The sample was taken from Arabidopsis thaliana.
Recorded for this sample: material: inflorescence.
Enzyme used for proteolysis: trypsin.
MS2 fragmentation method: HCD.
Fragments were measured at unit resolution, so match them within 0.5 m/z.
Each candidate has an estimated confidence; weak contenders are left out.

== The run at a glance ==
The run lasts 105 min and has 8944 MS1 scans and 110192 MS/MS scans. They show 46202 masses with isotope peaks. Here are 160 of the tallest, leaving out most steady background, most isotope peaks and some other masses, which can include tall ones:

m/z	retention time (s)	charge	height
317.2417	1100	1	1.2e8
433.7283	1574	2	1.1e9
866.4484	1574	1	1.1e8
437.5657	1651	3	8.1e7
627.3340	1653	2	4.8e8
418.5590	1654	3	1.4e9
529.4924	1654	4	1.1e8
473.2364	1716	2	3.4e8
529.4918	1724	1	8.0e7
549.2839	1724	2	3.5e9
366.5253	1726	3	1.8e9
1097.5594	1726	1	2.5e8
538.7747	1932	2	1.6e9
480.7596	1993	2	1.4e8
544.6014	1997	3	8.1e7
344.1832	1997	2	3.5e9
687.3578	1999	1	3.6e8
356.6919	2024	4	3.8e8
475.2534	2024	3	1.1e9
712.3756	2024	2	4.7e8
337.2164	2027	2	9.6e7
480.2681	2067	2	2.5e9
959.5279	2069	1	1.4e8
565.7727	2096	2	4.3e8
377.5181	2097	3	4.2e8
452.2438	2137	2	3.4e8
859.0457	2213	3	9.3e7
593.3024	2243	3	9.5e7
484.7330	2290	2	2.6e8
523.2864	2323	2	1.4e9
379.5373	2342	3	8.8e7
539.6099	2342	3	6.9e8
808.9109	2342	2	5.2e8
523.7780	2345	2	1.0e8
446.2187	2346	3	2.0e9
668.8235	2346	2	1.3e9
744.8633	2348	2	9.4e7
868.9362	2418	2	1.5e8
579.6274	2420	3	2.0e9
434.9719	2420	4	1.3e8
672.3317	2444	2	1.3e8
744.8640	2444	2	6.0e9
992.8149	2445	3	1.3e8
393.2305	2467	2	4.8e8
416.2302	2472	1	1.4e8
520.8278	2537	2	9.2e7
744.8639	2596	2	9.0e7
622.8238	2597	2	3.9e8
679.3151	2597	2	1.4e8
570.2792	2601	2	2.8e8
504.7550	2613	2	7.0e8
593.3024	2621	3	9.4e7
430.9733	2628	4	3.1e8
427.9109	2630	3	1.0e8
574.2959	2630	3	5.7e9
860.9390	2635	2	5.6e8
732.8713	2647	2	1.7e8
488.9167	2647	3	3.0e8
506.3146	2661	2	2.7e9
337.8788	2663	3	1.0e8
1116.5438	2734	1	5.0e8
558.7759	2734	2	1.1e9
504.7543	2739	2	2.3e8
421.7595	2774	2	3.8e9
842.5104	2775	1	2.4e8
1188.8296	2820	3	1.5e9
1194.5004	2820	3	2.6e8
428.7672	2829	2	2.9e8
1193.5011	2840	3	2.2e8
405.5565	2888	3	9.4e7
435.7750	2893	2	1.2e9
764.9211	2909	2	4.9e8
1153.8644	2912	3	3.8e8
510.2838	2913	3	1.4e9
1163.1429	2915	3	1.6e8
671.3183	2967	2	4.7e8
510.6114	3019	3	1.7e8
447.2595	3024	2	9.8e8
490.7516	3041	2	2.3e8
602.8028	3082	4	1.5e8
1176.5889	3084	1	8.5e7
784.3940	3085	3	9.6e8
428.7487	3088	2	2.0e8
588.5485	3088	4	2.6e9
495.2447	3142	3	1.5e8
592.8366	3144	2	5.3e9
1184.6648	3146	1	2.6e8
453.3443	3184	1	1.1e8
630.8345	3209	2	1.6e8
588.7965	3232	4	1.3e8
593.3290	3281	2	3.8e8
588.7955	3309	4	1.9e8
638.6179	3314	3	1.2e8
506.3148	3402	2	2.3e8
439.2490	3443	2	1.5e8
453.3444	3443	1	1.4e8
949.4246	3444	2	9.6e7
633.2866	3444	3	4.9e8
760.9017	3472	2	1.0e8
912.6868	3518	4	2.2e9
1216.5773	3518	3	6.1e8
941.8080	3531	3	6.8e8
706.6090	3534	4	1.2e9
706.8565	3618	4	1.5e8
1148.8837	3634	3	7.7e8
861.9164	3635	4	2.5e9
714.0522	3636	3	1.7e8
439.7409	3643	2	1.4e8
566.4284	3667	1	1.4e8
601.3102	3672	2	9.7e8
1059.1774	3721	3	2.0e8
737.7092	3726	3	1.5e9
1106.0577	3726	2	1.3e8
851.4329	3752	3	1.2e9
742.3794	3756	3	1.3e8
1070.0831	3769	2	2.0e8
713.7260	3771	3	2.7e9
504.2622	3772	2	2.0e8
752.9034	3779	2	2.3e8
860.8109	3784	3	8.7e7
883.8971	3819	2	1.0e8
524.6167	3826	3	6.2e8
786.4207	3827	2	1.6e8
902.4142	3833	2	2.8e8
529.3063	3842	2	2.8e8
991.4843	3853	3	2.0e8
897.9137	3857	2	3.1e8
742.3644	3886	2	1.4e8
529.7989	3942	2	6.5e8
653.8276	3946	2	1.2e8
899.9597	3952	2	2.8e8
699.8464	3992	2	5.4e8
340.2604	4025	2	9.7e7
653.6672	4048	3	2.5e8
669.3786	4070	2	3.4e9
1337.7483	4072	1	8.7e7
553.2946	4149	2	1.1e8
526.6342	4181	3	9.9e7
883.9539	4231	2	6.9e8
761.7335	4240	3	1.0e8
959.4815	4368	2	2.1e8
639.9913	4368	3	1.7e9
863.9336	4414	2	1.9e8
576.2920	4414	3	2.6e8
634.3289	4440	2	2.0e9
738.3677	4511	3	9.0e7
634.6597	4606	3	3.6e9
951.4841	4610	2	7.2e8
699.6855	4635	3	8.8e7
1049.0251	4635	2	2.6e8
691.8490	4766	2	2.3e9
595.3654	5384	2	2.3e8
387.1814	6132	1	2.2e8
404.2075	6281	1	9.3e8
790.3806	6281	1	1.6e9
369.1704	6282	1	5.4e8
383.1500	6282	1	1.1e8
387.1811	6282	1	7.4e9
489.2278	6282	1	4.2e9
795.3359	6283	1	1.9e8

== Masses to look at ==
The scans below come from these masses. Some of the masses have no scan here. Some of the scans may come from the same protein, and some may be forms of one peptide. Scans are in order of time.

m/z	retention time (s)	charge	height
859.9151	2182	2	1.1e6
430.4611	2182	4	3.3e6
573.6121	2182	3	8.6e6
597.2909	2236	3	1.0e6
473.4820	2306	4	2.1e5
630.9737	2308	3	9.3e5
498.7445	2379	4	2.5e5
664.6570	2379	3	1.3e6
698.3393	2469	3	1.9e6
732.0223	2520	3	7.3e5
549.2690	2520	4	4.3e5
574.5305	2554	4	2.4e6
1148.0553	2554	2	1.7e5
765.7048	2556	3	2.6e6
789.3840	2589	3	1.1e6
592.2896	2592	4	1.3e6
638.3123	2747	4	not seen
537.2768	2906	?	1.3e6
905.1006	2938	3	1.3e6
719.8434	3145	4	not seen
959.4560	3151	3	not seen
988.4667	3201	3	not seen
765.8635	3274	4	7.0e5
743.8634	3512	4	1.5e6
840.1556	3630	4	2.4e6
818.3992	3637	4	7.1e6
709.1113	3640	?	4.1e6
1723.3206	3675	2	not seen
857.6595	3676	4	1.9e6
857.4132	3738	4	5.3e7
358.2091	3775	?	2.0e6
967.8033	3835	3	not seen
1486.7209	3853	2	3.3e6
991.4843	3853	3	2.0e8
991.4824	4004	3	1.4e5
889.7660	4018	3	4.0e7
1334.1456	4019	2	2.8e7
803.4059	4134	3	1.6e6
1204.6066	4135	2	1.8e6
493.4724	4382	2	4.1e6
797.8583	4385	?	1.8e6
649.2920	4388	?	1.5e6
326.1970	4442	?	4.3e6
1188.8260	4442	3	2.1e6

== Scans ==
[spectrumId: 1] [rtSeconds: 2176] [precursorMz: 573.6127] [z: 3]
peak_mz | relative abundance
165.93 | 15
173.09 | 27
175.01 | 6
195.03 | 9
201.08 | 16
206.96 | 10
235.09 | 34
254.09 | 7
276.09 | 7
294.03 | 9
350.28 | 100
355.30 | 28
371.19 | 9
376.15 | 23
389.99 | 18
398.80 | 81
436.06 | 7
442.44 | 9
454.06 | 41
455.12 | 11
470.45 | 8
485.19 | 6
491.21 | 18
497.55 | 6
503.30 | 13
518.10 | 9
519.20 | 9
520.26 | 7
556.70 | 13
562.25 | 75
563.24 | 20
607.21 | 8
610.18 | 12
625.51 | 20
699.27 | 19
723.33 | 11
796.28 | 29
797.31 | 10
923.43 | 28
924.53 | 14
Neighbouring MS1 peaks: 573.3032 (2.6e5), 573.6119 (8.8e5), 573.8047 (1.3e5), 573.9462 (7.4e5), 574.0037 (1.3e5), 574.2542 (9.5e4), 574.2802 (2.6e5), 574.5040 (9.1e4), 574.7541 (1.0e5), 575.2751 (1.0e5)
Candidate sequences:
* SLIGVHGSGDPHADNSR: 99%
Peak assignments:
- 350.28: y6(2+)
- 398.80: y7(2+)
- 562.25: y5
- 796.28: y7
- 923.43: b10
- 173.09: a2
- 376.15: y3
- 625.51: y12(2+)
- 563.24: y5+i
- 699.27: y6
- 491.21: y4
- 201.08: b2
- 924.53: b10+i
- 556.70: y11(2+)
- 797.31: y7+i
- 371.19: b4
- 607.21: b6
- 175.01: y1
- 485.19: y9(2+)

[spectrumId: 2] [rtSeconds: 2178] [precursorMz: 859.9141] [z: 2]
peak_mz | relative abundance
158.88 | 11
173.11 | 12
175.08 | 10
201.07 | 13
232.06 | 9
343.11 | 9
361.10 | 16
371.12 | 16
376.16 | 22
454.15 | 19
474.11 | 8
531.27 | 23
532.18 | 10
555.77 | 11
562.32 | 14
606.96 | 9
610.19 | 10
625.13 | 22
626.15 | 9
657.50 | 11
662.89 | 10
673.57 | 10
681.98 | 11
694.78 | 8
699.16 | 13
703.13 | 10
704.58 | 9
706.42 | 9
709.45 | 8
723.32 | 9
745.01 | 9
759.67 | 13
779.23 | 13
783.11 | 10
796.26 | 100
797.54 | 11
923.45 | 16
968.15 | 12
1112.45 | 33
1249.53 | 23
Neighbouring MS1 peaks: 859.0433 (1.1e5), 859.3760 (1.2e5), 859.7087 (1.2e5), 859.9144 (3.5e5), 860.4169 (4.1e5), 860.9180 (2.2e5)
Same neutral mass as scan 1, in a different charge state and at about the same time. Recurring here: scan 1's b2, b4, b10, y1, y3, y5, y6 and y7.
Candidate sequences:
* SLIGVHGSGDPHADNSR: 99%
Peak assignments:
- 796.26: y7
- 1112.45: y11
- 1249.53: y12
- 376.16: y3
- 923.45: b10
- 371.12: b4
- 562.32: y5
- 201.07: b2
- 699.16: y6
- 779.23: y7-NH3
- 968.15: y9
- 173.11: a2
- 175.08: y1
- 343.11: a4
- 474.11: y4-NH3

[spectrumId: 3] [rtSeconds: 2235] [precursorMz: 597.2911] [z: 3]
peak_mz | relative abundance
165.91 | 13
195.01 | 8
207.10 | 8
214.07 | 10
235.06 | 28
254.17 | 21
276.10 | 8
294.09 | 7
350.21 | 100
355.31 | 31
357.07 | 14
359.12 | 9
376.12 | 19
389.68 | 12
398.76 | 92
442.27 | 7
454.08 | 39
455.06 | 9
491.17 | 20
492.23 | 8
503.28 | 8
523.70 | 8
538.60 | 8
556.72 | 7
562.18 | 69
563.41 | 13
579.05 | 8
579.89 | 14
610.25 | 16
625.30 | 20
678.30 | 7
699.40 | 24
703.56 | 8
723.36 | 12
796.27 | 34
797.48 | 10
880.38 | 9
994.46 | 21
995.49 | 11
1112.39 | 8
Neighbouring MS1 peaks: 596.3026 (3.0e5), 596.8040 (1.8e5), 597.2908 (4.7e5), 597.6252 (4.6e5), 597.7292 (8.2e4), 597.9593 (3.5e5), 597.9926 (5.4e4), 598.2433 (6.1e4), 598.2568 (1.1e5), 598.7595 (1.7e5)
Compared with scan 1, this peptide measures about 71.04 Da heavier. Recurring here: scan 1's y3, y4, y5, y6(2+), y7, y7(2+), y11(2+) and y12(2+). Shifted by that mass: that scan's b4 to 442.27 (b5 here), b6 to 678.30 (b7 here), b10 to 994.46 (b11 here).
Candidate sequences:
* ASLIGVHGSGDPHADNSR: 99%
Peak assignments:
- 350.21: y6(2+)
- 398.76: y7(2+)
- 562.18: y5
- 796.27: y7
- 254.17: b3-H2O
- 994.46: b11
- 625.30: y12(2+)
- 491.17: y4
- 376.12: y3
- 995.49: b11+i
- 359.12: y3-NH3
- 703.56: y14(2+)
- 1112.39: y11
- 492.23: y4+i
- 678.30: b7
- 556.72: y11(2+)
- 442.27: b5

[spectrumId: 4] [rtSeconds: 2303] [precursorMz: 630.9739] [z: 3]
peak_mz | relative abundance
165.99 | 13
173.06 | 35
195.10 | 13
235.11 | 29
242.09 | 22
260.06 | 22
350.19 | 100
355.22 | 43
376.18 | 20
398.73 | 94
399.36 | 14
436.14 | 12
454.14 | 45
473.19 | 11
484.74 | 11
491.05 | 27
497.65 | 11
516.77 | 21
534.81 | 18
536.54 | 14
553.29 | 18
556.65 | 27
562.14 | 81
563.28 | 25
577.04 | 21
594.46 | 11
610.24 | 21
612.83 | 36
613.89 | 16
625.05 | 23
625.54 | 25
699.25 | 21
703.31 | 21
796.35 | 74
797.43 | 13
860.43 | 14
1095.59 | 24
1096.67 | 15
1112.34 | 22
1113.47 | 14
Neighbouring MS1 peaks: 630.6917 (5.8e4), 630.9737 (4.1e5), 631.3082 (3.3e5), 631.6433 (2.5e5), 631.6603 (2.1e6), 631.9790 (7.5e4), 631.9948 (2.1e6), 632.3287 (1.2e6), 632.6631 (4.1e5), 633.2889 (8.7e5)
Compared with scan 3, this peptide measures about 101.05 Da heavier. Recurring here: scan 3's y3, y5, y6(2+), y7, y7(2+), y11, y11(2+) and y14(2+). Shifted by that mass: scan 3's b11 to 1095.59 (b12 here).
Candidate sequences:
* TASLIGVHGSGDPHADNSR: 99%
Peak assignments:
- 350.19: y6(2+)
- 398.73: y7(2+)
- 562.14: y5
- 796.35: y7
- 355.22: b4-H2O
- 173.06: b2
- 556.65: y11(2+)
- 491.05: y4 or b11(2+)
- 563.28: y5+i
- 1095.59: b12
- 242.09: b3-H2O
- 1112.34: y11
- 260.06: b3
- 699.25: y6
- 703.31: y14(2+)
- 376.18: y3
- 1096.67: b12+i
- 1113.47: y11+i
- 797.43: y7+i
- 473.19: y4-H2O
- 484.74: y9(2+)

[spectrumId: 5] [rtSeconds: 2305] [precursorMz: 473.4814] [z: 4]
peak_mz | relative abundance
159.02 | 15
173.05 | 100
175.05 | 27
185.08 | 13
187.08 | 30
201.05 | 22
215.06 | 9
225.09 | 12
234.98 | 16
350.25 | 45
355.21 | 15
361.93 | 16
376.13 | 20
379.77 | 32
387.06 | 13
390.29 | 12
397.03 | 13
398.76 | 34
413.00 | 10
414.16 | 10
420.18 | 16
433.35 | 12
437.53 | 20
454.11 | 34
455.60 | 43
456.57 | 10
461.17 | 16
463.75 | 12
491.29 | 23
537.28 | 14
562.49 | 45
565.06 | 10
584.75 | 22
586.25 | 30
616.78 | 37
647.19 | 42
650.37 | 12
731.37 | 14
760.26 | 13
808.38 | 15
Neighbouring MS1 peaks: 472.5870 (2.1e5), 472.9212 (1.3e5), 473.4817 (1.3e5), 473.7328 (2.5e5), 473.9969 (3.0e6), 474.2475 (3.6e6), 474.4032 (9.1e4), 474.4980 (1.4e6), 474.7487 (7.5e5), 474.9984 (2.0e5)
The same neutral mass as scan 4, in a different charge state and at about the same time. Recurring here: that scan's b2, y3, y6(2+) and y7(2+).
Candidate sequences:
* TASLIGVHGSGDPHADNSR: 99%
Peak assignments:
- 173.05: b2
- 350.25: y6(2+)
- 398.76: y7(2+)
- 187.08: b4(2+)
- 175.05: y1
- 376.13: y3
- 355.21: b4-H2O
- 390.29: b8(2+)

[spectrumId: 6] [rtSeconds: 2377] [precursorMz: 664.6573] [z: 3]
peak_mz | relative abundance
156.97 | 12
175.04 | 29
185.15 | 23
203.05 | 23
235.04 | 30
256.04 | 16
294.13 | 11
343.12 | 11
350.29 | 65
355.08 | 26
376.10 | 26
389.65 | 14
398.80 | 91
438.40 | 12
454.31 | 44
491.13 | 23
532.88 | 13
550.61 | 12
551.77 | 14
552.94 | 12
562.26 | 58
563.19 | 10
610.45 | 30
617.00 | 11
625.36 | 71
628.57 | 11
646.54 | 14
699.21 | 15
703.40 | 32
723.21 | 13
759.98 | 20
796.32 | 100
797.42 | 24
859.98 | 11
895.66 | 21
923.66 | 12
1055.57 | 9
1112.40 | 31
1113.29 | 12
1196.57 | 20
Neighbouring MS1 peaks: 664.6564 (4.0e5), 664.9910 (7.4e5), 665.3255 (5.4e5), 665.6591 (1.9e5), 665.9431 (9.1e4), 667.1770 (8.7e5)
Relative to scan 4, the neutral mass is about 101.05 Da heavier. Recurring here: that scan's y3, y5, y6, y6(2+), y7, y7(2+), y11 and y14(2+). Shifted by that mass: that scan's b12 to 1196.57 (b13 here).
Candidate sequences:
* TTASLIGVHGSGDPHADNSR: 99%
Peak assignments:
- 796.32: y7
- 398.80: y7(2+)
- 625.36: y12(2+)
- 350.29: y6(2+)
- 562.26: y5
- 703.40: y14(2+)
- 1112.40: y11
- 175.04: y1
- 376.10: y3
- 797.42: y7+i
- 491.13: y4
- 203.05: b2
- 895.66: y18(2+)
- 759.98: y15(2+)
- 1196.57: b13
- 256.04: b3-H2O
- 699.21: y6
- 156.97: y1-H2O
- 1113.29: y11+i
- 859.98: y17(2+)
- 343.12: b4-H2O
- 294.13: b6(2+)
- 563.19: y5+i

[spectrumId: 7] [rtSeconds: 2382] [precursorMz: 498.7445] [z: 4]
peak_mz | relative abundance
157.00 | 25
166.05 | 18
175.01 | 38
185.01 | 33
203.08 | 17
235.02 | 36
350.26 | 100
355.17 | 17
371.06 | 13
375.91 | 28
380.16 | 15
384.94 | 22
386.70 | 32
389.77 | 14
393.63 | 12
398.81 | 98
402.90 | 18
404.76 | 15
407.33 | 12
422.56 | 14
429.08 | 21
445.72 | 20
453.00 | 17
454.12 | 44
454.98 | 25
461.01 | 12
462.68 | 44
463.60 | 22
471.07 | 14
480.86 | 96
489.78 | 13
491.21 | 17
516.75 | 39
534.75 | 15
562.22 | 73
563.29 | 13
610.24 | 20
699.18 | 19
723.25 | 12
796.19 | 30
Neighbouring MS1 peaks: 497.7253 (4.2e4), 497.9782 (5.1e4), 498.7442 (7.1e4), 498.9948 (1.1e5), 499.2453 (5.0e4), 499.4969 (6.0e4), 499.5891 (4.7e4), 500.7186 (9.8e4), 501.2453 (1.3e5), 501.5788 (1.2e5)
The same neutral mass as scan 6, in a different charge state and at about the same time. Shared peaks include that scan's y1, y3, y4, y5, y6, y6(2+), y7 and y7(2+).
Candidate sequences:
* TTASLIGVHGSGDPHADNSR: 90%
Peak assignments:
- 350.26: y6(2+)
- 398.81: y7(2+)
- 562.22: y5
- 175.01: y1
- 185.01: b2-H2O
- 796.19: y7
- 375.91: y3
- 157.00: y1-H2O
- 699.18: y6
- 491.21: y4
- 203.08: b2
- 563.29: y5+i

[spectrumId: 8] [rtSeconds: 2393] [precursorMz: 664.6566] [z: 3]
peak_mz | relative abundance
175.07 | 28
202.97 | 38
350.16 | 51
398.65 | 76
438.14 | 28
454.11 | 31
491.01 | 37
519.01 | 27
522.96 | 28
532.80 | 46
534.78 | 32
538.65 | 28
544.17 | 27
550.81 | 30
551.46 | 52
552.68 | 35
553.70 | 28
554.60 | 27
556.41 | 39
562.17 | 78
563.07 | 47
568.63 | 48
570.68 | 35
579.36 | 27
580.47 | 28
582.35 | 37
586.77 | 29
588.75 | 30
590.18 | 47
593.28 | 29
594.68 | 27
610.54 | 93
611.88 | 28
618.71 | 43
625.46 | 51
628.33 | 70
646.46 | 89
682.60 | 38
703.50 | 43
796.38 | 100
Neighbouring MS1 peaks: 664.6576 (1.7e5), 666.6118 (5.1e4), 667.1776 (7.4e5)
The same neutral mass as scan 7, in a different charge state and at about the same time. Recurring here: scan 7's b2, y1, y4, y5 and y7.
Candidate sequences:
* TTASLIGVHGSGDPHADNSR: 90%
Peak assignments:
- 796.38: y7
- 562.17: y5
- 625.46: y12(2+)
- 703.50: y14(2+)
- 202.97: b2
- 491.01: y4
- 175.07: y1
- 544.17: y5-H2O

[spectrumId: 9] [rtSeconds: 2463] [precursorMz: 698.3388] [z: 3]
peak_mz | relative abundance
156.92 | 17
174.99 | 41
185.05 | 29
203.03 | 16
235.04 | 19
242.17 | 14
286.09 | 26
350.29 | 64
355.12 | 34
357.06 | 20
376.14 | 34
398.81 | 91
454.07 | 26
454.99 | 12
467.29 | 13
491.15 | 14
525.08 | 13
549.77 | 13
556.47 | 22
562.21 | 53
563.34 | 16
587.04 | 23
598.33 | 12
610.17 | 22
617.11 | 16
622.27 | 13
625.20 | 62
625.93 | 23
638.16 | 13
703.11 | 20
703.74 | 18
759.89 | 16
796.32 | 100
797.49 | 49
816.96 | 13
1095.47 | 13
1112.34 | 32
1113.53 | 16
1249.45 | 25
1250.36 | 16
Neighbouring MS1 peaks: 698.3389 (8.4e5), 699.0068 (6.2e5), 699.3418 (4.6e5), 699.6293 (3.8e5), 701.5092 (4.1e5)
Relative to scan 6, this peptide measures about 101.04 Da heavier. Recurring here: that scan's y5, y6(2+), y7, y7(2+), y11, y12(2+), y14(2+) and y15(2+).
Candidate sequences:
* TTTASLIGVHGSGDPHADNSR: 99%
Peak assignments:
- 796.32: y7
- 398.81: y7(2+)
- 350.29: y6(2+)
- 625.20: y12(2+)
- 562.21: y5
- 797.49: y7+i
- 174.99: y1
- 376.14: y3
- 1112.34: y11
- 185.05: b2-H2O
- 286.09: b3-H2O
- 1249.45: y12
- 703.11: y14(2+)
- 357.06: b4-H2O
- 1113.53: y11+i
- 759.89: y15(2+)
- 1250.36: y12+i
- 203.03: b2
- 491.15: y4

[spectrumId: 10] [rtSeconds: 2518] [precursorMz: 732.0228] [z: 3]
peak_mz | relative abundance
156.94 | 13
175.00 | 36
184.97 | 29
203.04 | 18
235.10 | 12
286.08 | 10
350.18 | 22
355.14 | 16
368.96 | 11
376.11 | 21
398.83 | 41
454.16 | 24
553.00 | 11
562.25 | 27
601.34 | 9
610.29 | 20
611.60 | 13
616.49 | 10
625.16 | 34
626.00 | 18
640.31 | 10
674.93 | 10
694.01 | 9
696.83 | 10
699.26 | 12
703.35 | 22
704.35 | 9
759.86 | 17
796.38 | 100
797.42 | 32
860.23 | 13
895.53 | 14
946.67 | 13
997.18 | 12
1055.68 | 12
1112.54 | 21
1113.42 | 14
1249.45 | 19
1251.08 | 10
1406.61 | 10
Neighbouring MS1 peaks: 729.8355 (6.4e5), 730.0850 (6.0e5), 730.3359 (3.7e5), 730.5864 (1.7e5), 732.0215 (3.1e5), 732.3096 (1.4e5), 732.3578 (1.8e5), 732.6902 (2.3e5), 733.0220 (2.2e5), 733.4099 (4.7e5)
Against scan 9, this peptide measures about 101.05 Da heavier. The peaks in common include that scan's y6(2+), y7, y7(2+), y11, y12, y12(2+), y14(2+) and y15(2+).
Candidate sequences:
* TTTTASLIGVHGSGDPHADNSR: 99%
Peak assignments:
- 796.38: y7
- 398.83: y7(2+)
- 175.00: y1
- 625.16: y12(2+)
- 797.42: y7+i
- 184.97: b2-H2O
- 562.25: y5
- 703.35: y14(2+)
- 350.18: y6(2+)
- 376.11: y3
- 1112.54: y11
- 1249.45: y12
- 203.04: b2
- 759.86: y15(2+)
- 895.53: y18(2+)
- 1113.42: y11+i
- 860.23: y17(2+)
- 699.26: y6
- 674.93: y13(2+)
- 286.08: b3-H2O

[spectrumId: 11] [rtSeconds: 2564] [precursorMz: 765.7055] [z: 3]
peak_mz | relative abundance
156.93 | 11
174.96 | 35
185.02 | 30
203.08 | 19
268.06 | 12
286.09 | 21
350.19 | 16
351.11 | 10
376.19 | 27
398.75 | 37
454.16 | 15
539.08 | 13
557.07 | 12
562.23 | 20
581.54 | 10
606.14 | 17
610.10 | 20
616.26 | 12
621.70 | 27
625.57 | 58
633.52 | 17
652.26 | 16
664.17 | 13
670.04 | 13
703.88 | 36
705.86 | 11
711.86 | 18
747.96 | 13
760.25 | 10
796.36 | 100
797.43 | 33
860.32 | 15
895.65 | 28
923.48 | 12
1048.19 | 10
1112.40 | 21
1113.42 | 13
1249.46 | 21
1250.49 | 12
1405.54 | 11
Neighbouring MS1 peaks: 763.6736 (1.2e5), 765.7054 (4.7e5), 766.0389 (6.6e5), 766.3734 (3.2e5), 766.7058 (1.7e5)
Compared with scan 10, this peptide measures about 101.05 Da heavier. The peaks in common include that scan's y6(2+), y7, y7(2+), y11, y12, y12(2+), y17(2+) and y18(2+).
Candidate sequences:
* TTTTTASLIGVHGSGDPHADNSR: 99%
Peak assignments:
- 796.36: y7
- 625.57: y12(2+)
- 398.75: y7(2+)
- 174.96: y1
- 797.43: y7+i
- 185.02: b2-H2O
- 895.65: y18(2+)
- 376.19: y3
- 1112.40: y11
- 1249.46: y12
- 286.09: b3-H2O
- 562.23: y5
- 203.08: b2
- 350.19: y6(2+)
- 860.32: y17(2+)
- 664.17: b14(2+) or b7
- 1113.42: y11+i
- 1250.49: y12+i
- 557.07: y11(2+)
- 616.26: y12-H2O(2+)
- 1405.54: y14

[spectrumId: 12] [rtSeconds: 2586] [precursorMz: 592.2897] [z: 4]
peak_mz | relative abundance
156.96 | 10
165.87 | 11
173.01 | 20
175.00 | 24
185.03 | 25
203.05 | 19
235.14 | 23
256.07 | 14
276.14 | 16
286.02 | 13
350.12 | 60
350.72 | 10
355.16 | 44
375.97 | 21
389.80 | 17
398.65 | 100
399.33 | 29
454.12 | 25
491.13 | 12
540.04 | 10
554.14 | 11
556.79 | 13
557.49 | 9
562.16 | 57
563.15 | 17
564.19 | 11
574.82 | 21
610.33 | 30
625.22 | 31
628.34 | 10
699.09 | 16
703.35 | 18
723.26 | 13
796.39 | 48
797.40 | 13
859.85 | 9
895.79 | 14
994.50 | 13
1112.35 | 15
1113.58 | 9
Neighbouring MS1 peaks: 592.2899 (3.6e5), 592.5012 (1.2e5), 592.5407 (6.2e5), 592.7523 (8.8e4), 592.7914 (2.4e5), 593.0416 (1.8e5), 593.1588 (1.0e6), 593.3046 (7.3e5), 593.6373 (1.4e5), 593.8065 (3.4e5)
Relative to scan 11, this peptide measures about 71.04 Da heavier. The peaks in common include scan 11's y6(2+), y7, y7(2+), y11, y11(2+), y12(2+), y17(2+) and y18(2+).
Candidate sequences:
* ATTTTTASLIGVHGSGDPHADNSR: 99%
Peak assignments:
- 398.65: y7(2+)
- 350.12: y6(2+)
- 562.16: y5
- 796.39: y7
- 625.22: y12(2+)
- 175.00: y1
- 375.97: y3
- 173.01: b2
- 703.35: y14(2+)
- 563.15: y5+i
- 699.09: y6
- 1112.35: y11
- 895.79: y18(2+)
- 256.07: b3-H2O
- 556.79: y11(2+)
- 797.40: y7+i
- 491.13: y4
- 156.96: y1-H2O
- 859.85: y17(2+)

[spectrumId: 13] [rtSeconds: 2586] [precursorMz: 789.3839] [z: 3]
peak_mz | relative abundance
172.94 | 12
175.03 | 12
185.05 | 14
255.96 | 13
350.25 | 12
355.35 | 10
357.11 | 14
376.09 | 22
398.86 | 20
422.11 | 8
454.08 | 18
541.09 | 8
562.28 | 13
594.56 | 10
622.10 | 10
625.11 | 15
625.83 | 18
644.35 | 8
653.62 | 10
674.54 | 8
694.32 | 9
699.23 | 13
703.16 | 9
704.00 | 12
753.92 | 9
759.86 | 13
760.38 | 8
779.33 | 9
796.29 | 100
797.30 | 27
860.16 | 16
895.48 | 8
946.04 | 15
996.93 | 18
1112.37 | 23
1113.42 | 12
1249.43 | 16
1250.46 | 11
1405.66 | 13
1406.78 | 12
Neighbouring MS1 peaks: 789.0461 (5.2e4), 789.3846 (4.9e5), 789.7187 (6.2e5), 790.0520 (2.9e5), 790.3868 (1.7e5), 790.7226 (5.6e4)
Same neutral mass as scan 12, in a different charge state and at about the same time. Recurring here: that scan's y6, y6(2+), y7, y7(2+), y11, y14(2+), y17(2+) and y18(2+).
Candidate sequences:
* ATTTTTASLIGVHGSGDPHADNSR: 99%
Peak assignments:
- 796.29: y7
- 797.30: y7+i
- 1112.37: y11
- 376.09: y3
- 398.86: y7(2+)
- 996.93: y20(2+)
- 1249.43: y12
- 860.16: y17(2+)
- 946.04: y19(2+)
- 357.11: b4-H2O
- 759.86: y15(2+)
- 255.96: b3-H2O
- 699.23: y6
- 1405.66: y14
- 562.28: y5
- 350.25: y6(2+)
- 1113.42: y11+i
- 1406.78: y14+i
- 175.03: y1
- 172.94: b2
- 1250.46: y12+i
- 779.33: y7-NH3
- 703.16: y14(2+)
- 694.32: y14-H2O(2+)
- 895.48: y18(2+)
- 674.54: y13(2+)

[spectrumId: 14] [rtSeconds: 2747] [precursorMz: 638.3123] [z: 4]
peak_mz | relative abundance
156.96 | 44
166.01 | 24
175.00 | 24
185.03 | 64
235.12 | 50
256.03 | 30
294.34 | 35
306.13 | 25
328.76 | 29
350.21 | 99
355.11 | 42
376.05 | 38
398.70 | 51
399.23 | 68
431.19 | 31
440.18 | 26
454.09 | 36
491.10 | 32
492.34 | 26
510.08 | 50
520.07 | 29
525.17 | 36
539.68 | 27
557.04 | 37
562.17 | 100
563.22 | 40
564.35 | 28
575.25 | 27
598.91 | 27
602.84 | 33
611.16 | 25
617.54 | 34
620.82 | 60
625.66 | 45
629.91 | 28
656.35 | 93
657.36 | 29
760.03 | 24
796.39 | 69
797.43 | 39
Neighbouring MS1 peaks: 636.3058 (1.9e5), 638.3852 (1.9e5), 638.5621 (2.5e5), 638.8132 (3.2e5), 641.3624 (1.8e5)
Compared with scan 13, this peptide measures about 184.09 Da heavier. Shared peaks include scan 13's y1, y3, y5, y6(2+), y7 and y15(2+).
Candidate sequences:
* SPATTTTTASLIGVHGSGDPHADNSR: 90%
Peak assignments:
- 562.17: y5
- 350.21: y6(2+)
- 796.39: y7
- 185.03: b2
- 156.96: a2 or y1-H2O
- 563.22: y5+i
- 797.43: y7+i
- 376.05: y3
- 491.10: y4
- 256.03: b3
- 440.18: b5-H2O
- 175.00: y1
- 760.03: y15(2+)

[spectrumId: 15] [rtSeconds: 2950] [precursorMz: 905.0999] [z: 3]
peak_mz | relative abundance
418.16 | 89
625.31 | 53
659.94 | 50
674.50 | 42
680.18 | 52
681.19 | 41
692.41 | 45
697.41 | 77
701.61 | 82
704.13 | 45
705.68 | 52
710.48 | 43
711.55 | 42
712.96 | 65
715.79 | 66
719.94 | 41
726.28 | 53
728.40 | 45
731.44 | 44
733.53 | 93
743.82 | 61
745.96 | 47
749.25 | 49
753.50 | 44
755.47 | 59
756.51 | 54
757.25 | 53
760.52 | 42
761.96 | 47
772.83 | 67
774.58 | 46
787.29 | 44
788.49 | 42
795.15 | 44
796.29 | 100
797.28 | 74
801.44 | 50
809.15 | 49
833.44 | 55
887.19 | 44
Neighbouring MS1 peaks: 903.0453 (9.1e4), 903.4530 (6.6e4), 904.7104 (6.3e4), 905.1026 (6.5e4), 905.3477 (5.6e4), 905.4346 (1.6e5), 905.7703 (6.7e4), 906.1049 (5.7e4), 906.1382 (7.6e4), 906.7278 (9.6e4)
Candidate sequences:
* YSPATTTTTASLIGVHGSGDPHADNSR: 50%
* something else: 50%
Peak assignments:
- 796.29: y7
- 801.44: b16(2+)

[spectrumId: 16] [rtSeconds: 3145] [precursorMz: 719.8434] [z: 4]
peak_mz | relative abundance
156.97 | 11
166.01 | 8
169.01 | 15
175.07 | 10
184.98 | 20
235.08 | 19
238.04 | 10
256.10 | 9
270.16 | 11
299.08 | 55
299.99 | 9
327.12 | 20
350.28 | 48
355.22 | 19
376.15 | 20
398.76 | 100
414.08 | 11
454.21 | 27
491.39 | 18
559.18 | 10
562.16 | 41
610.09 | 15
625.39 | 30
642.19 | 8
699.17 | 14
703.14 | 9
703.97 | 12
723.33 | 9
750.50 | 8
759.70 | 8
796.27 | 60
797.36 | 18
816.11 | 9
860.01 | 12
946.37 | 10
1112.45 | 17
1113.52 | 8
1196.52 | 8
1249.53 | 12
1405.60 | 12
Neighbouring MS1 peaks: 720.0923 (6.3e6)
Against scan 14, the neutral mass is about 326.12 Da heavier. Recurring here: that scan's y1, y3, y5, y6(2+) and y7.
Candidate sequences:
* YYSPATTTTTASLIGVHGSGDPHADNSR: 99%
Peak assignments:
- 398.76: y7(2+)
- 796.27: y7
- 299.08: a2
- 350.28: y6(2+)
- 562.16: y5
- 625.39: y12(2+)
- 376.15: y3
- 327.12: b2
- 797.36: y7+i
- 1112.45: y11
- 699.17: y6
- 1249.53: y12
- 860.01: y17(2+)
- 1405.60: y14
- 414.08: b3
- 175.07: y1
- 703.14: y14(2+)
- 256.10: b4(2+)
- 1113.52: y11+i

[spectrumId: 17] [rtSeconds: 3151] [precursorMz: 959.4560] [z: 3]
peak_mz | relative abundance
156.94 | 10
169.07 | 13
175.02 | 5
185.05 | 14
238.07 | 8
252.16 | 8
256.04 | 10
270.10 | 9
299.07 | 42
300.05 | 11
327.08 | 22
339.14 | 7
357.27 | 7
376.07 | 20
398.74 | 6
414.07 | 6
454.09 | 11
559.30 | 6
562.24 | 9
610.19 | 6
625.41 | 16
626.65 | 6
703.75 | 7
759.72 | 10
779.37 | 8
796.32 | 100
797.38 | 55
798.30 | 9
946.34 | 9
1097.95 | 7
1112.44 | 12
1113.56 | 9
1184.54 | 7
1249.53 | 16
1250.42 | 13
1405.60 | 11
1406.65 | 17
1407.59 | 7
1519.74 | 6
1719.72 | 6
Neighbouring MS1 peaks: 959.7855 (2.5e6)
Same neutral mass as scan 16, in a different charge state and at about the same time. The peaks in common include scan 16's y3, y5, y7, y7(2+), y11, y12, y12(2+) and y14.
Candidate sequences:
* YYSPATTTTTASLIGVHGSGDPHADNSR: 90%
Peak assignments:
- 796.32: y7
- 797.38: y7+i
- 299.07: a2
- 327.08: b2
- 376.07: y3
- 1249.53: y12
- 625.41: y12(2+)
- 1250.42: y12+i
- 1112.44: y11
- 1405.60: y14
- 256.04: b4(2+)
- 759.72: y15(2+) or y23-H2O(3+)
- 1113.56: y11+i
- 946.34: y19(2+) or b19-H2O(2+)
- 562.24: y5
- 779.37: y7-NH3
- 1097.95: y22(2+)
- 703.75: y14(2+)
- 1184.54: b24-H2O(2+)
- 398.74: y7(2+)
- 414.07: b3
- 175.02: y1

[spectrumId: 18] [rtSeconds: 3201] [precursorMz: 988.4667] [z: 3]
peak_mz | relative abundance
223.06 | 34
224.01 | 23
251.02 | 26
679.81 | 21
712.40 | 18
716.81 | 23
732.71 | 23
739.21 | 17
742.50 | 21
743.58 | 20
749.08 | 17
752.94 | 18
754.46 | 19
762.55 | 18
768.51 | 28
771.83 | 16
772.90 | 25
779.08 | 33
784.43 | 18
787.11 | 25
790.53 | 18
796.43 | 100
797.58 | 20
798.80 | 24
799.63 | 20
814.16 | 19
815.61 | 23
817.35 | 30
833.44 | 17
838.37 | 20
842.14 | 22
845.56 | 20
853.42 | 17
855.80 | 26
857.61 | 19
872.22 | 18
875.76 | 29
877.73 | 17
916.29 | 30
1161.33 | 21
Candidate sequences:
* SYYSPATTTTTASLIGVHGSGDPHADNSR: 45%
* something else: 55%
Peak assignments:
- 796.43: y7
- 223.06: a2
- 251.02: b2
- 797.58: y7+i
- 853.42: b8-H2O

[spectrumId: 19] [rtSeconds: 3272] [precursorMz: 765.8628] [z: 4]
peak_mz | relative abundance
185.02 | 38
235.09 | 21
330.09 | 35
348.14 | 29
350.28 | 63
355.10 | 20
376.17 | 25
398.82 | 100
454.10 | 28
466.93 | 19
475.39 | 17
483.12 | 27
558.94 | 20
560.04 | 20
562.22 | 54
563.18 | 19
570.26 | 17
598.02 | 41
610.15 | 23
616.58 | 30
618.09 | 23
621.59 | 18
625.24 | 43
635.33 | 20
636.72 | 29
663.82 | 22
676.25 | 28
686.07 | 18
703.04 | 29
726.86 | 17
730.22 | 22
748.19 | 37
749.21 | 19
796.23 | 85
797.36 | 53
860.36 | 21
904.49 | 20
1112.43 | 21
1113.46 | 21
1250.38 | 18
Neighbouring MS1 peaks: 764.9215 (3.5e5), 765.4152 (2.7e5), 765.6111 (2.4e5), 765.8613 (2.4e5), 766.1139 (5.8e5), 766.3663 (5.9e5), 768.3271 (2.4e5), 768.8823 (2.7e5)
Relative to scan 17, the neutral mass is about 184.08 Da heavier. Shared peaks include that scan's y3, y5, y7, y7(2+) and y11.
Candidate sequences:
* PSYYSPATTTTTASLIGVHGSGDPHADNSR: 90%
Peak assignments:
- 398.82: y7(2+)
- 796.23: y7
- 350.28: y6(2+)
- 562.22: y5
- 797.36: y7+i
- 185.02: b2
- 748.19: b7-H2O
- 330.09: b3-H2O
- 348.14: b3
- 376.17: y3
- 860.36: y17(2+)
- 1112.43: y11
- 563.18: y5+i
- 749.21: b7-H2O+i
- 1250.38: b25(2+)

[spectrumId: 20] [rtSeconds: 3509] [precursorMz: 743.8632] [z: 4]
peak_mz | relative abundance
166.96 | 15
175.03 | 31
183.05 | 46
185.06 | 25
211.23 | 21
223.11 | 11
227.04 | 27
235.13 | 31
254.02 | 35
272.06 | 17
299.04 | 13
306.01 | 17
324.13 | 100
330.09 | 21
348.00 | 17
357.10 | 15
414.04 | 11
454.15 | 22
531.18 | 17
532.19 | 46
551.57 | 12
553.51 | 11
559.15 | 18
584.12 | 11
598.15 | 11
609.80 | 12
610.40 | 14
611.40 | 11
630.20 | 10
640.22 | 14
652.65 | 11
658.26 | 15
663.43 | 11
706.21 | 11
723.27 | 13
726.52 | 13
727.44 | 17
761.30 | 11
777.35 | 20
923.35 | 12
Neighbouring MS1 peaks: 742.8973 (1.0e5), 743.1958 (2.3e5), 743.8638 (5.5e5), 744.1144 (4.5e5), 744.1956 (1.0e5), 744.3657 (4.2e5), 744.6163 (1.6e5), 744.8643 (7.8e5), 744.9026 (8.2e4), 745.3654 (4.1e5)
Candidate sequences:
* SSPLPSYYSPATTTTTASLIGVHGSGDPHA: 60%
* something else: 40%
Peak assignments:
- 324.13: y3
- 254.02: b3-H2O
- 175.03: b2
- 227.04: y2
- 777.35: y8
- 272.06: b3
- 640.22: y7

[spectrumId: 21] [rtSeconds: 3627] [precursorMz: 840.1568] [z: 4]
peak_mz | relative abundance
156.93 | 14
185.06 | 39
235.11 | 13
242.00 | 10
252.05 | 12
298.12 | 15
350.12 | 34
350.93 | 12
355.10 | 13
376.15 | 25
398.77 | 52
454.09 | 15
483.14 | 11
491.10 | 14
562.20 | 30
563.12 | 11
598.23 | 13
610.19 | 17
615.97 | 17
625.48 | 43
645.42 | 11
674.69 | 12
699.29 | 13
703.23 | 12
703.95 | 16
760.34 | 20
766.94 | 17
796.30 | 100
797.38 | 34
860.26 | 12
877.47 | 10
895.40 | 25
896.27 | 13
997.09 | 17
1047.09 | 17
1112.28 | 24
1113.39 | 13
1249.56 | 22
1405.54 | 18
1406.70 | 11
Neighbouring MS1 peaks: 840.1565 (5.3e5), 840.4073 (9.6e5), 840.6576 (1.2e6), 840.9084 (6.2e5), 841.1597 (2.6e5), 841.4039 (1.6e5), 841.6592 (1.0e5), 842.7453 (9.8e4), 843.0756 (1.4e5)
Against scan 19, this peptide measures about 297.18 Da heavier. Shared peaks include scan 19's y3, y5, y6(2+), y7, y7(2+), y11 and y17(2+).
Candidate sequences:
* SPLPSYYSPATTTTTASLIGVHGSGDPHADNSR: 99%
Peak assignments:
- 796.30: y7
- 398.77: y7(2+)
- 625.48: y12(2+)
- 185.06: b2
- 350.12: y6(2+)
- 797.38: y7+i
- 562.20: y5
- 895.40: b8 or y18(2+)
- 376.15: y3
- 1112.28: y11
- 1249.56: y12
- 1405.54: y14
- 1047.09: y21(2+)
- 298.12: b3
- 491.10: y4
- 1113.39: y11+i
- 699.29: y6
- 703.23: y14(2+)
- 860.26: y17(2+)
- 563.12: y5+i
- 1406.70: y14+i

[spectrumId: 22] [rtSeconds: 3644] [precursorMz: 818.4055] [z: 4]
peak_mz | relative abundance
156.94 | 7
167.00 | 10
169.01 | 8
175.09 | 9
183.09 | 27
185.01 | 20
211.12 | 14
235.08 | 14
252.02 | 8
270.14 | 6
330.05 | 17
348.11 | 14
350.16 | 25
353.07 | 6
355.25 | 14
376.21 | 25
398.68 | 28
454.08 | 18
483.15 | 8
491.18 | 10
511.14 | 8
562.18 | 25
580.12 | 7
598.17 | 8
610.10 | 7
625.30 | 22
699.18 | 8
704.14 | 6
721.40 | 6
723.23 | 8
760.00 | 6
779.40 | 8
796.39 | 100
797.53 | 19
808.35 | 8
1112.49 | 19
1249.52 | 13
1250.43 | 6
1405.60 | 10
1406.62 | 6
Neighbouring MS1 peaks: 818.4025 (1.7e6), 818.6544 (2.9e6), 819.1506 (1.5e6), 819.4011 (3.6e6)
Relative to scan 21, this peptide measures about 87.01 Da lighter. Shared peaks include that scan's y5, y6, y6(2+), y7, y7(2+), y11, y12 and y14. Moved by the same mass: scan 21's b3 to 211.12 (b2 here).
Candidate sequences:
* PLPSYYSPATTTTTASLIGVHGSGDPHADNSR: 90%
Peak assignments:
- 796.39: y7
- 398.68: y7(2+)
- 183.09: a2
- 376.21: y3
- 350.16: y6(2+)
- 562.18: y5
- 625.30: y12(2+) or y19-H2O(3+)
- 797.53: y7+i
- 1112.49: y11
- 211.12: b2
- 1249.52: y12
- 1405.60: y14
- 491.18: y4
- 175.09: y1
- 808.35: b7
- 699.18: y6
- 779.40: y7-NH3
- 156.94: y1-H2O
- 721.40: b6
- 1250.43: y12+i
- 1406.62: y14+i

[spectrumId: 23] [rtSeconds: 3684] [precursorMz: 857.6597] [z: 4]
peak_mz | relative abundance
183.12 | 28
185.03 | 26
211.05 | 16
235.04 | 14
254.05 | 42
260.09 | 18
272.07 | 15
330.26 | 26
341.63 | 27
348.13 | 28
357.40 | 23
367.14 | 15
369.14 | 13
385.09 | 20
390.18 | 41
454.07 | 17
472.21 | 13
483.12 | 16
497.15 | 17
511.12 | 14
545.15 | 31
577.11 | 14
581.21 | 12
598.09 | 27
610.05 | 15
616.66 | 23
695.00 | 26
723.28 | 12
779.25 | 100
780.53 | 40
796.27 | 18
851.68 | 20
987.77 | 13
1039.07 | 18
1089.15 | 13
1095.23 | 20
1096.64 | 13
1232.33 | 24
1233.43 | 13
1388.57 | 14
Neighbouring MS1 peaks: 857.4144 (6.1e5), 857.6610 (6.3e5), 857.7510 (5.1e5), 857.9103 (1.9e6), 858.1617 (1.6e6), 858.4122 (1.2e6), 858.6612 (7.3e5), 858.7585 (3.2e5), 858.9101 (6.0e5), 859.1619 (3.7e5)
Candidate sequences:
* SSPLPSYYSPATTTTTASLIGVHGSGDPHADN[Ammonia-loss]SR: 35%
* something else: 65%
Peak assignments:
- 779.25: y7
- 254.05: b3-H2O
- 390.18: y7(2+)
- 545.15: y5
- 341.63: y6(2+)
- 695.00: y14(2+)
- 1232.33: y12
- 616.66: y12(2+)
- 851.68: y17(2+)
- 385.09: b4
- 1095.23: y11
- 367.14: b4-H2O
- 272.07: b3
- 1388.57: y14
- 1089.15: y22(2+)
- 987.77: y20(2+)

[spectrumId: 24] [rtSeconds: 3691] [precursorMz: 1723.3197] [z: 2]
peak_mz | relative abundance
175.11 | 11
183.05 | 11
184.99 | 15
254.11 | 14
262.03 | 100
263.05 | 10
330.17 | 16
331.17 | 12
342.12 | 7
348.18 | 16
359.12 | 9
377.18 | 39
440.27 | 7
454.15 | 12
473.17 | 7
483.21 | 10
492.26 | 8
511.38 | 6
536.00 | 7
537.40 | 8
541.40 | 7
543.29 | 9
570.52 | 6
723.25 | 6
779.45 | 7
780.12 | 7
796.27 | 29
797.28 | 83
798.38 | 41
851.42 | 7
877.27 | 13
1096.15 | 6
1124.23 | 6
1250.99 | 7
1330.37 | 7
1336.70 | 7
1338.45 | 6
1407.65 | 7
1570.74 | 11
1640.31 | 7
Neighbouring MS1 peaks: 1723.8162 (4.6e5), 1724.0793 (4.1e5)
Candidate sequences:
* SSPLPSYYSPATTTTTASLIGVHGSGDPHADN[Deamidated]SR: 60%
* something else: 40%
Peak assignments:
- 262.03: y2
- 797.28: y7
- 798.38: y7+i
- 377.18: y3
- 254.11: b3-H2O
- 877.27: b8-H2O
- 454.15: a5
- 175.11: b2 or y1
- 359.12: y3-H2O
- 492.26: y4
- 851.42: y17-H2O(2+)
- 779.45: y7-H2O
- 541.40: a6

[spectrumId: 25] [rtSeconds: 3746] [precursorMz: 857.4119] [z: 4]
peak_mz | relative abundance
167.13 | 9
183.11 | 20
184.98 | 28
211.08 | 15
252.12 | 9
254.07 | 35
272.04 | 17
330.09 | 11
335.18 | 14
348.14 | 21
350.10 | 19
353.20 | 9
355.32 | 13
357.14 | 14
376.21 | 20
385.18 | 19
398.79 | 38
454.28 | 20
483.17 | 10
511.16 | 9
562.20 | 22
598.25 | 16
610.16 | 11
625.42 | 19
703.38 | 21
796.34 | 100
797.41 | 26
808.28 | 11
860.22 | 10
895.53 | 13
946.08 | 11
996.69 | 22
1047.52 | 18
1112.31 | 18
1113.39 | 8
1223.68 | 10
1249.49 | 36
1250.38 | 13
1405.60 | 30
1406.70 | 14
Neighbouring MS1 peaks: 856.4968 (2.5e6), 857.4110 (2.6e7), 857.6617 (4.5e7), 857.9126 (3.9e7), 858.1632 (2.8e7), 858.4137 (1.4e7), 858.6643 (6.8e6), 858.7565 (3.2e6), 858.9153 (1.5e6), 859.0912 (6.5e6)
Candidate sequences:
* SSPLPSYYSPAT[Dehydrated]TTTTASLIGVHGSGDPHADNSR: 10%
* SSPLPSYYSPATT[Dehydrated]TTTASLIGVHGSGDPHADNSR: 10%
* SSPLPSYYSPATTT[Dehydrated]TTASLIGVHGSGDPHADNSR: 10%
* something else: 70%
Peak assignments, taking the likeliest candidate:
- 796.34: y7
- 398.79: y7(2+)
- 1249.49: y12
- 254.07: b3-H2O
- 1405.60: y14
- 797.41: y7+i
- 562.20: y5
- 996.69: y20(2+)
- 703.38: y14(2+)
- 376.21: y3
- 454.28: a5
- 625.42: y12(2+)
- 350.10: y6(2+)
- 385.18: b4
- 1112.31: y11
- 272.04: b3
- 357.14: a4
- 1406.70: y14+i
- 1250.38: y12+i
- 895.53: y18(2+) or b8
- 946.08: y19(2+) or b19-H2O(2+)
- 860.22: y17(2+)
- 1113.39: y11+i

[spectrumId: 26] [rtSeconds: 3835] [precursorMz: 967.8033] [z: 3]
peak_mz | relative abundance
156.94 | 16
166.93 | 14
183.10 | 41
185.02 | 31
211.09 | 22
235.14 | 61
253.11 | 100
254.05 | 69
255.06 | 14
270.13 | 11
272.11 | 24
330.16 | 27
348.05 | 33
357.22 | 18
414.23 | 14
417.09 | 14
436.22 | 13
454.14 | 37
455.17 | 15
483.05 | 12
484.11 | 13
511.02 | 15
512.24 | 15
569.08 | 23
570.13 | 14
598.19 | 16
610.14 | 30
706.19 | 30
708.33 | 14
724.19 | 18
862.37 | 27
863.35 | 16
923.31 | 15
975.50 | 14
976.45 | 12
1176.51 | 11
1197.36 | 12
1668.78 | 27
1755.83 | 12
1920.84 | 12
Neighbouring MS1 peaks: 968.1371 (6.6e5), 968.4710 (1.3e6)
Candidate sequences:
* SSPLPSYYSPATTTTTASLIGVHGSGDPH: 90%
Peak assignments:
- 253.11: y2
- 235.14: y2-H2O
- 706.19: y7
- 862.37: y9
- 272.11: b3
- 569.08: y6 or b6
- 724.19: y22(3+)
- 357.22: a4
- 863.35: y9+i
- 156.94: b2-H2O
- 512.24: y5
- 975.50: y10

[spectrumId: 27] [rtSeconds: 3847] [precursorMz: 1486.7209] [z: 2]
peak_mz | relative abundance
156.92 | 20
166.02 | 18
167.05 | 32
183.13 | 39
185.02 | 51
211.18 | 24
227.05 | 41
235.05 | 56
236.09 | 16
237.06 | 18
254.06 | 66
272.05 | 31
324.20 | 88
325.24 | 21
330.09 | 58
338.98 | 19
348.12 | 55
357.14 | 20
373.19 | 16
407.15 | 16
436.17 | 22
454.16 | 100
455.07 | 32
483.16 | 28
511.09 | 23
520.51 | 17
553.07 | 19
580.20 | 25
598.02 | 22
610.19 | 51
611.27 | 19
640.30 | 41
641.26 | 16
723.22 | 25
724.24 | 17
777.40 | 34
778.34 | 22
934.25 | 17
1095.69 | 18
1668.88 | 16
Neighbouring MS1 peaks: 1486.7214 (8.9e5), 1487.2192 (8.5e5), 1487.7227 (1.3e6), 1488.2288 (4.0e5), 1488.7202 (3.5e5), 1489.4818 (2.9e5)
Against scan 26, the neutral mass is about 71.04 Da heavier. Recurring here: that scan's b3. Moved by the same mass: scan 26's y2 to 324.20 (y3 here), y7 to 777.40 (y8 here).
Candidate sequences:
* SSPLPSYYSPATTTTTASLIGVHGSGDPHA: 60%
* something else: 40%
Peak assignments:
- 324.20: y3
- 254.06: b3-H2O
- 227.05: y2
- 640.30: y7
- 777.40: y8
- 272.05: b3
- 778.34: y8+i
- 357.14: a4
- 156.92: b2-H2O
- 641.26: y7+i

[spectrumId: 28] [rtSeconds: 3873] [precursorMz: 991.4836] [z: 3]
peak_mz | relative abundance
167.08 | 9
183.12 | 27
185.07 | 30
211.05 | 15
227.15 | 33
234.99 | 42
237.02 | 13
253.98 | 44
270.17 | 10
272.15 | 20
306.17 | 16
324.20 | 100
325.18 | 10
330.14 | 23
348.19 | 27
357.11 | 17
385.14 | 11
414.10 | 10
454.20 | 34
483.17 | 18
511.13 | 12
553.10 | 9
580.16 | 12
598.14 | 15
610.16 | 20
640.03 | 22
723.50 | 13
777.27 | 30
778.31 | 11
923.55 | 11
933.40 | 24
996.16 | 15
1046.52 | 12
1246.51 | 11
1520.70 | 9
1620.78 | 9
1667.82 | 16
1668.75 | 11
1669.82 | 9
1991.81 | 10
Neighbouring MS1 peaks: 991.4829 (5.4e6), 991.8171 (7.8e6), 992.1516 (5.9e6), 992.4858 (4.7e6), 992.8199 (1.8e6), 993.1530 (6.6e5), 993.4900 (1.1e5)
Relative to scan 26, this peptide measures about 71.04 Da heavier. Recurring here: scan 26's b3. Shifted by that mass: scan 26's y2 to 324.20 (y3 here), y7 to 777.27 (y8 here), y9 to 933.40 (y10 here), y10 to 1046.52 (y11 here).
Candidate sequences:
* SSPLPSYYSPATTTTTASLIGVHGSGDPHA: 90%
Peak assignments:
- 324.20: y3
- 454.20: a5
- 227.15: y2
- 777.27: y8
- 933.40: y10
- 272.15: b3
- 306.17: y3-H2O
- 996.16: y21(2+)
- 580.16: y12(2+)
- 1046.52: y11
- 778.31: y8+i
- 1246.51: y13 or y25(2+)
- 385.14: b4
- 1620.78: y17

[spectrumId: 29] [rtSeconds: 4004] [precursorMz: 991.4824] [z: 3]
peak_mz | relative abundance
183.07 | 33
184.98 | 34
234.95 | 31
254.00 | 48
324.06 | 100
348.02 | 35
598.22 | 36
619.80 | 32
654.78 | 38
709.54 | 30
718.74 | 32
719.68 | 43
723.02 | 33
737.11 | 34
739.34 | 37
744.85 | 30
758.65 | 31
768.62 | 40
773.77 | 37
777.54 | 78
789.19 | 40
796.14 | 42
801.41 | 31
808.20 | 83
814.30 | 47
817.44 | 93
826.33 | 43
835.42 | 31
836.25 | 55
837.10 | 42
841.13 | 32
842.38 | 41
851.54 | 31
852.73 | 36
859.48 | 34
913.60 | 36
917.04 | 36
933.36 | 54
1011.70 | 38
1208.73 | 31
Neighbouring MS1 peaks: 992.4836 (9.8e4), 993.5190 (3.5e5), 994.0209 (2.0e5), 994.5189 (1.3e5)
Candidate sequences:
* SSPLPSYYSPATTTTTASLIGVHGSGDPHA: 60%
* something else: 40%
Peak assignments:
- 324.06: y3
- 933.36: y10
- 1011.70: b20-H2O(2+)

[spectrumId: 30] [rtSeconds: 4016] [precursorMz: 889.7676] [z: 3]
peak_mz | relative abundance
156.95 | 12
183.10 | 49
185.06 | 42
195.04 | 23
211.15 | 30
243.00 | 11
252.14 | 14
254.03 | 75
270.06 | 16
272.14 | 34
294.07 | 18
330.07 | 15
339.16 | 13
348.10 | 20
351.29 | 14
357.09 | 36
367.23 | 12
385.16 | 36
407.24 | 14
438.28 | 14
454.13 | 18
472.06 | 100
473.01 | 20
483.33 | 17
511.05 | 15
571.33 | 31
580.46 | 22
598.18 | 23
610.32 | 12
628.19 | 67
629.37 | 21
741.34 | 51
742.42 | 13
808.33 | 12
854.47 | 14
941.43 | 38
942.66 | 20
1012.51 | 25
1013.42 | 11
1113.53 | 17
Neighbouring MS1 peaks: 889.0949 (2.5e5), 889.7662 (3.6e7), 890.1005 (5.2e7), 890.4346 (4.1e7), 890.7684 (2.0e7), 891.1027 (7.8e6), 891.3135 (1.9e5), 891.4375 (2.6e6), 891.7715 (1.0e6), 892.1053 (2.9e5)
Compared with scan 26, the neutral mass is about 234.11 Da lighter. Shared peaks include scan 26's b3. Shifted by that mass: that scan's y7 to 472.06 (y5 here), y9 to 628.19 (y7 here), y10 to 741.34 (y8 here).
Candidate sequences:
* SSPLPSYYSPATTTTTASLIGVHGSGD: 90%
Peak assignments:
- 472.06: y5
- 254.03: b3-H2O
- 628.19: y7
- 741.34: y8
- 941.43: y10
- 385.16: b4
- 272.14: b3
- 571.33: y6
- 1012.51: y11
- 629.37: y7+i
- 473.01: y5+i
- 454.13: y5-H2O
- 1113.53: y12
- 854.47: y9
- 742.42: y8+i
- 156.95: b2-H2O
- 367.23: b4-H2O
- 610.32: y7-H2O
- 1013.42: y11+i

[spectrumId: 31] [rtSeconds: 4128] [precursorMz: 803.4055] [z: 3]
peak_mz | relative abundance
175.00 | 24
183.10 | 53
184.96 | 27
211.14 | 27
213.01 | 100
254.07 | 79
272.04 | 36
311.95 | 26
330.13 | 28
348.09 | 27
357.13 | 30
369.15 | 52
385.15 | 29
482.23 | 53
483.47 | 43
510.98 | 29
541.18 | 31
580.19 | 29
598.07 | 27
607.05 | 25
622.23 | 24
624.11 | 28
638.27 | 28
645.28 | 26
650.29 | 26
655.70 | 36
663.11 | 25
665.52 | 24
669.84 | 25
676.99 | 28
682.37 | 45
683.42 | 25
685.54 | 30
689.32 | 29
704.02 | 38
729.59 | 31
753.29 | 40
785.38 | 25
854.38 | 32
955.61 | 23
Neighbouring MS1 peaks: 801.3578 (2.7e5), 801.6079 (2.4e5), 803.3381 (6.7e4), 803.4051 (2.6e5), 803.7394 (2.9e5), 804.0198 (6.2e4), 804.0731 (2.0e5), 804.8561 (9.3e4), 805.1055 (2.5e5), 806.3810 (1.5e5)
Relative to scan 30, the neutral mass is about 259.09 Da lighter. Recurring here: that scan's b3 and b4. Moved by the same mass: that scan's y5 to 213.01 (y2 here), y7 to 369.15 (y4 here), y10 to 682.37 (y7 here), y11 to 753.29 (y8 here), y12 to 854.38 (y9 here).
Candidate sequences:
* SSPLPSYYSPATTTTTASLIGVHG: 99%
Peak assignments:
- 213.01: y2
- 254.07: b3-H2O
- 482.23: y5 or b5
- 369.15: y4
- 682.37: y7
- 753.29: y8
- 272.04: b3
- 854.38: y9
- 385.15: b4
- 676.99: b13(2+)
- 184.96: y4(2+)
- 683.42: y7+i
- 175.00: b2
- 665.52: y14(2+)

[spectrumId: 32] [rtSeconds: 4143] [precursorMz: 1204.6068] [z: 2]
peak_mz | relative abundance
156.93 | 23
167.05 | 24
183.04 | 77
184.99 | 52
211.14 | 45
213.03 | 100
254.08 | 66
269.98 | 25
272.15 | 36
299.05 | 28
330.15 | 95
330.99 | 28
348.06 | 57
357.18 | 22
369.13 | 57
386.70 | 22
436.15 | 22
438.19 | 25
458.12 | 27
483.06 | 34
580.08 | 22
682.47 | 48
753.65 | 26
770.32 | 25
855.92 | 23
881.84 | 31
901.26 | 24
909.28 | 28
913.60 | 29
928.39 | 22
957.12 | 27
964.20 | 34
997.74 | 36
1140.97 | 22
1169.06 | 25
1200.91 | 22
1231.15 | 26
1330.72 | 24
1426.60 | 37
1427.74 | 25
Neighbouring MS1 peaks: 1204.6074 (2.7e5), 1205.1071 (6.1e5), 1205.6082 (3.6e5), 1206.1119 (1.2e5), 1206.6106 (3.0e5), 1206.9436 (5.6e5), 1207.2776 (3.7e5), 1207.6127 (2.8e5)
Same neutral mass as scan 31, in a different charge state and at about the same time. Recurring here: scan 31's b3, y2, y4, y7 and y8.
Candidate sequences:
* SSPLPSYYSPATTTTTASLIGVHG: 90%
Peak assignments:
- 213.03: y2
- 254.08: b3-H2O
- 369.13: y4
- 682.47: y7
- 1426.60: y15
- 272.15: b3
- 964.20: y19(2+)
- 753.65: y8
- 1427.74: y15+i
- 156.93: b2-H2O
- 357.18: a4

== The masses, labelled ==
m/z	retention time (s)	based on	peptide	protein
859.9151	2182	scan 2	SLIGVHGSGDPHADNSR	SPT
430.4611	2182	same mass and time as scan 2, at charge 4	SLIGVHGSGDPHADNSR	SPT
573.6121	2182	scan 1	SLIGVHGSGDPHADNSR	SPT
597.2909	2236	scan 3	ASLIGVHGSGDPHADNSR	SPT
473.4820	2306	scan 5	TASLIGVHGSGDPHADNSR	SPT
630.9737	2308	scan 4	TASLIGVHGSGDPHADNSR	SPT
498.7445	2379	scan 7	TTASLIGVHGSGDPHADNSR	SPT
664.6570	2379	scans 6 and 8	TTASLIGVHGSGDPHADNSR	SPT
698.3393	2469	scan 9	TTTASLIGVHGSGDPHADNSR	SPT
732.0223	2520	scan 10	TTTTASLIGVHGSGDPHADNSR	SPT
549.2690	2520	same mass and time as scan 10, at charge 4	TTTTASLIGVHGSGDPHADNSR	SPT
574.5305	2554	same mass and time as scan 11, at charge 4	TTTTTASLIGVHGSGDPHADNSR	SPT
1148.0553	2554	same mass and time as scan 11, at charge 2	TTTTTASLIGVHGSGDPHADNSR	SPT
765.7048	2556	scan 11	TTTTTASLIGVHGSGDPHADNSR	SPT
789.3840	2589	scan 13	ATTTTTASLIGVHGSGDPHADNSR	SPT
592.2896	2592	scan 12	ATTTTTASLIGVHGSGDPHADNSR	SPT
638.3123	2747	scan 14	SPATTTTTASLIGVHGSGDPHADNSR	SPT
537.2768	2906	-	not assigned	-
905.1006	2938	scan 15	YSPATTTTTASLIGVHGSGDPHADNSR (only a guess)	SPT, if the peptide is right
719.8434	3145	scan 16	YYSPATTTTTASLIGVHGSGDPHADNSR	SPT
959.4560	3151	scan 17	YYSPATTTTTASLIGVHGSGDPHADNSR	SPT
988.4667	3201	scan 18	SYYSPATTTTTASLIGVHGSGDPHADNSR (only a guess)	SPT, if the peptide is right
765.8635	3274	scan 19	PSYYSPATTTTTASLIGVHGSGDPHADNSR	SPT
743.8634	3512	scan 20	SSPLPSYYSPATTTTTASLIGVHGSGDPHA (uncertain)	SPT, if the peptide is right
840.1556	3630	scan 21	SPLPSYYSPATTTTTASLIGVHGSGDPHADNSR	SPT
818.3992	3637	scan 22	PLPSYYSPATTTTTASLIGVHGSGDPHADNSR	SPT
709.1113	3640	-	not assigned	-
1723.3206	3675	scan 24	SSPLPSYYSPATTTTTASLIGVHGSGDPHADN[Deamidated]SR (uncertain)	SPT, if the peptide is right
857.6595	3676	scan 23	SSPLPSYYSPATTTTTASLIGVHGSGDPHADN[Ammonia-loss]SR (only a guess)	SPT, if the peptide is right
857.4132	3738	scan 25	SSPLPSYYSPAT[Dehydrated]TTTTASLIGVHGSGDPHADNSR (only a guess)	SPT, if the peptide is right
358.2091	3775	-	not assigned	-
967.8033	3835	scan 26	SSPLPSYYSPATTTTTASLIGVHGSGDPH	SPT
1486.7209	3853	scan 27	SSPLPSYYSPATTTTTASLIGVHGSGDPHA (uncertain)	SPT, if the peptide is right
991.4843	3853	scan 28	SSPLPSYYSPATTTTTASLIGVHGSGDPHA	SPT
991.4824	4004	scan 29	SSPLPSYYSPATTTTTASLIGVHGSGDPHA (uncertain)	SPT, if the peptide is right
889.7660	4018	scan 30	SSPLPSYYSPATTTTTASLIGVHGSGD	SPT
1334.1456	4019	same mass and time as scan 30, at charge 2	SSPLPSYYSPATTTTTASLIGVHGSGD	SPT
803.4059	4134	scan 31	SSPLPSYYSPATTTTTASLIGVHG	SPT
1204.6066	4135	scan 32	SSPLPSYYSPATTTTTASLIGVHG	SPT
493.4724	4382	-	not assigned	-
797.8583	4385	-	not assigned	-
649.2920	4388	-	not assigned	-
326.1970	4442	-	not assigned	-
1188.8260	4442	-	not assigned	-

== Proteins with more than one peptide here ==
- Scans 1, 2, 3, 4, 5, 6, 7, 8, 9, 10, 11, 12, 13, 14, 16, 17, 19, 21, 22, 26, 28, 30, 31 and 32: 17 peptides of Transcription factor SPATULA (SPT, Q9FUA4). These scans cover residues 60-93 of its 373 residues. Scans 15, 18, 20, 23, 24, 25, 27 and 29 may belong here too.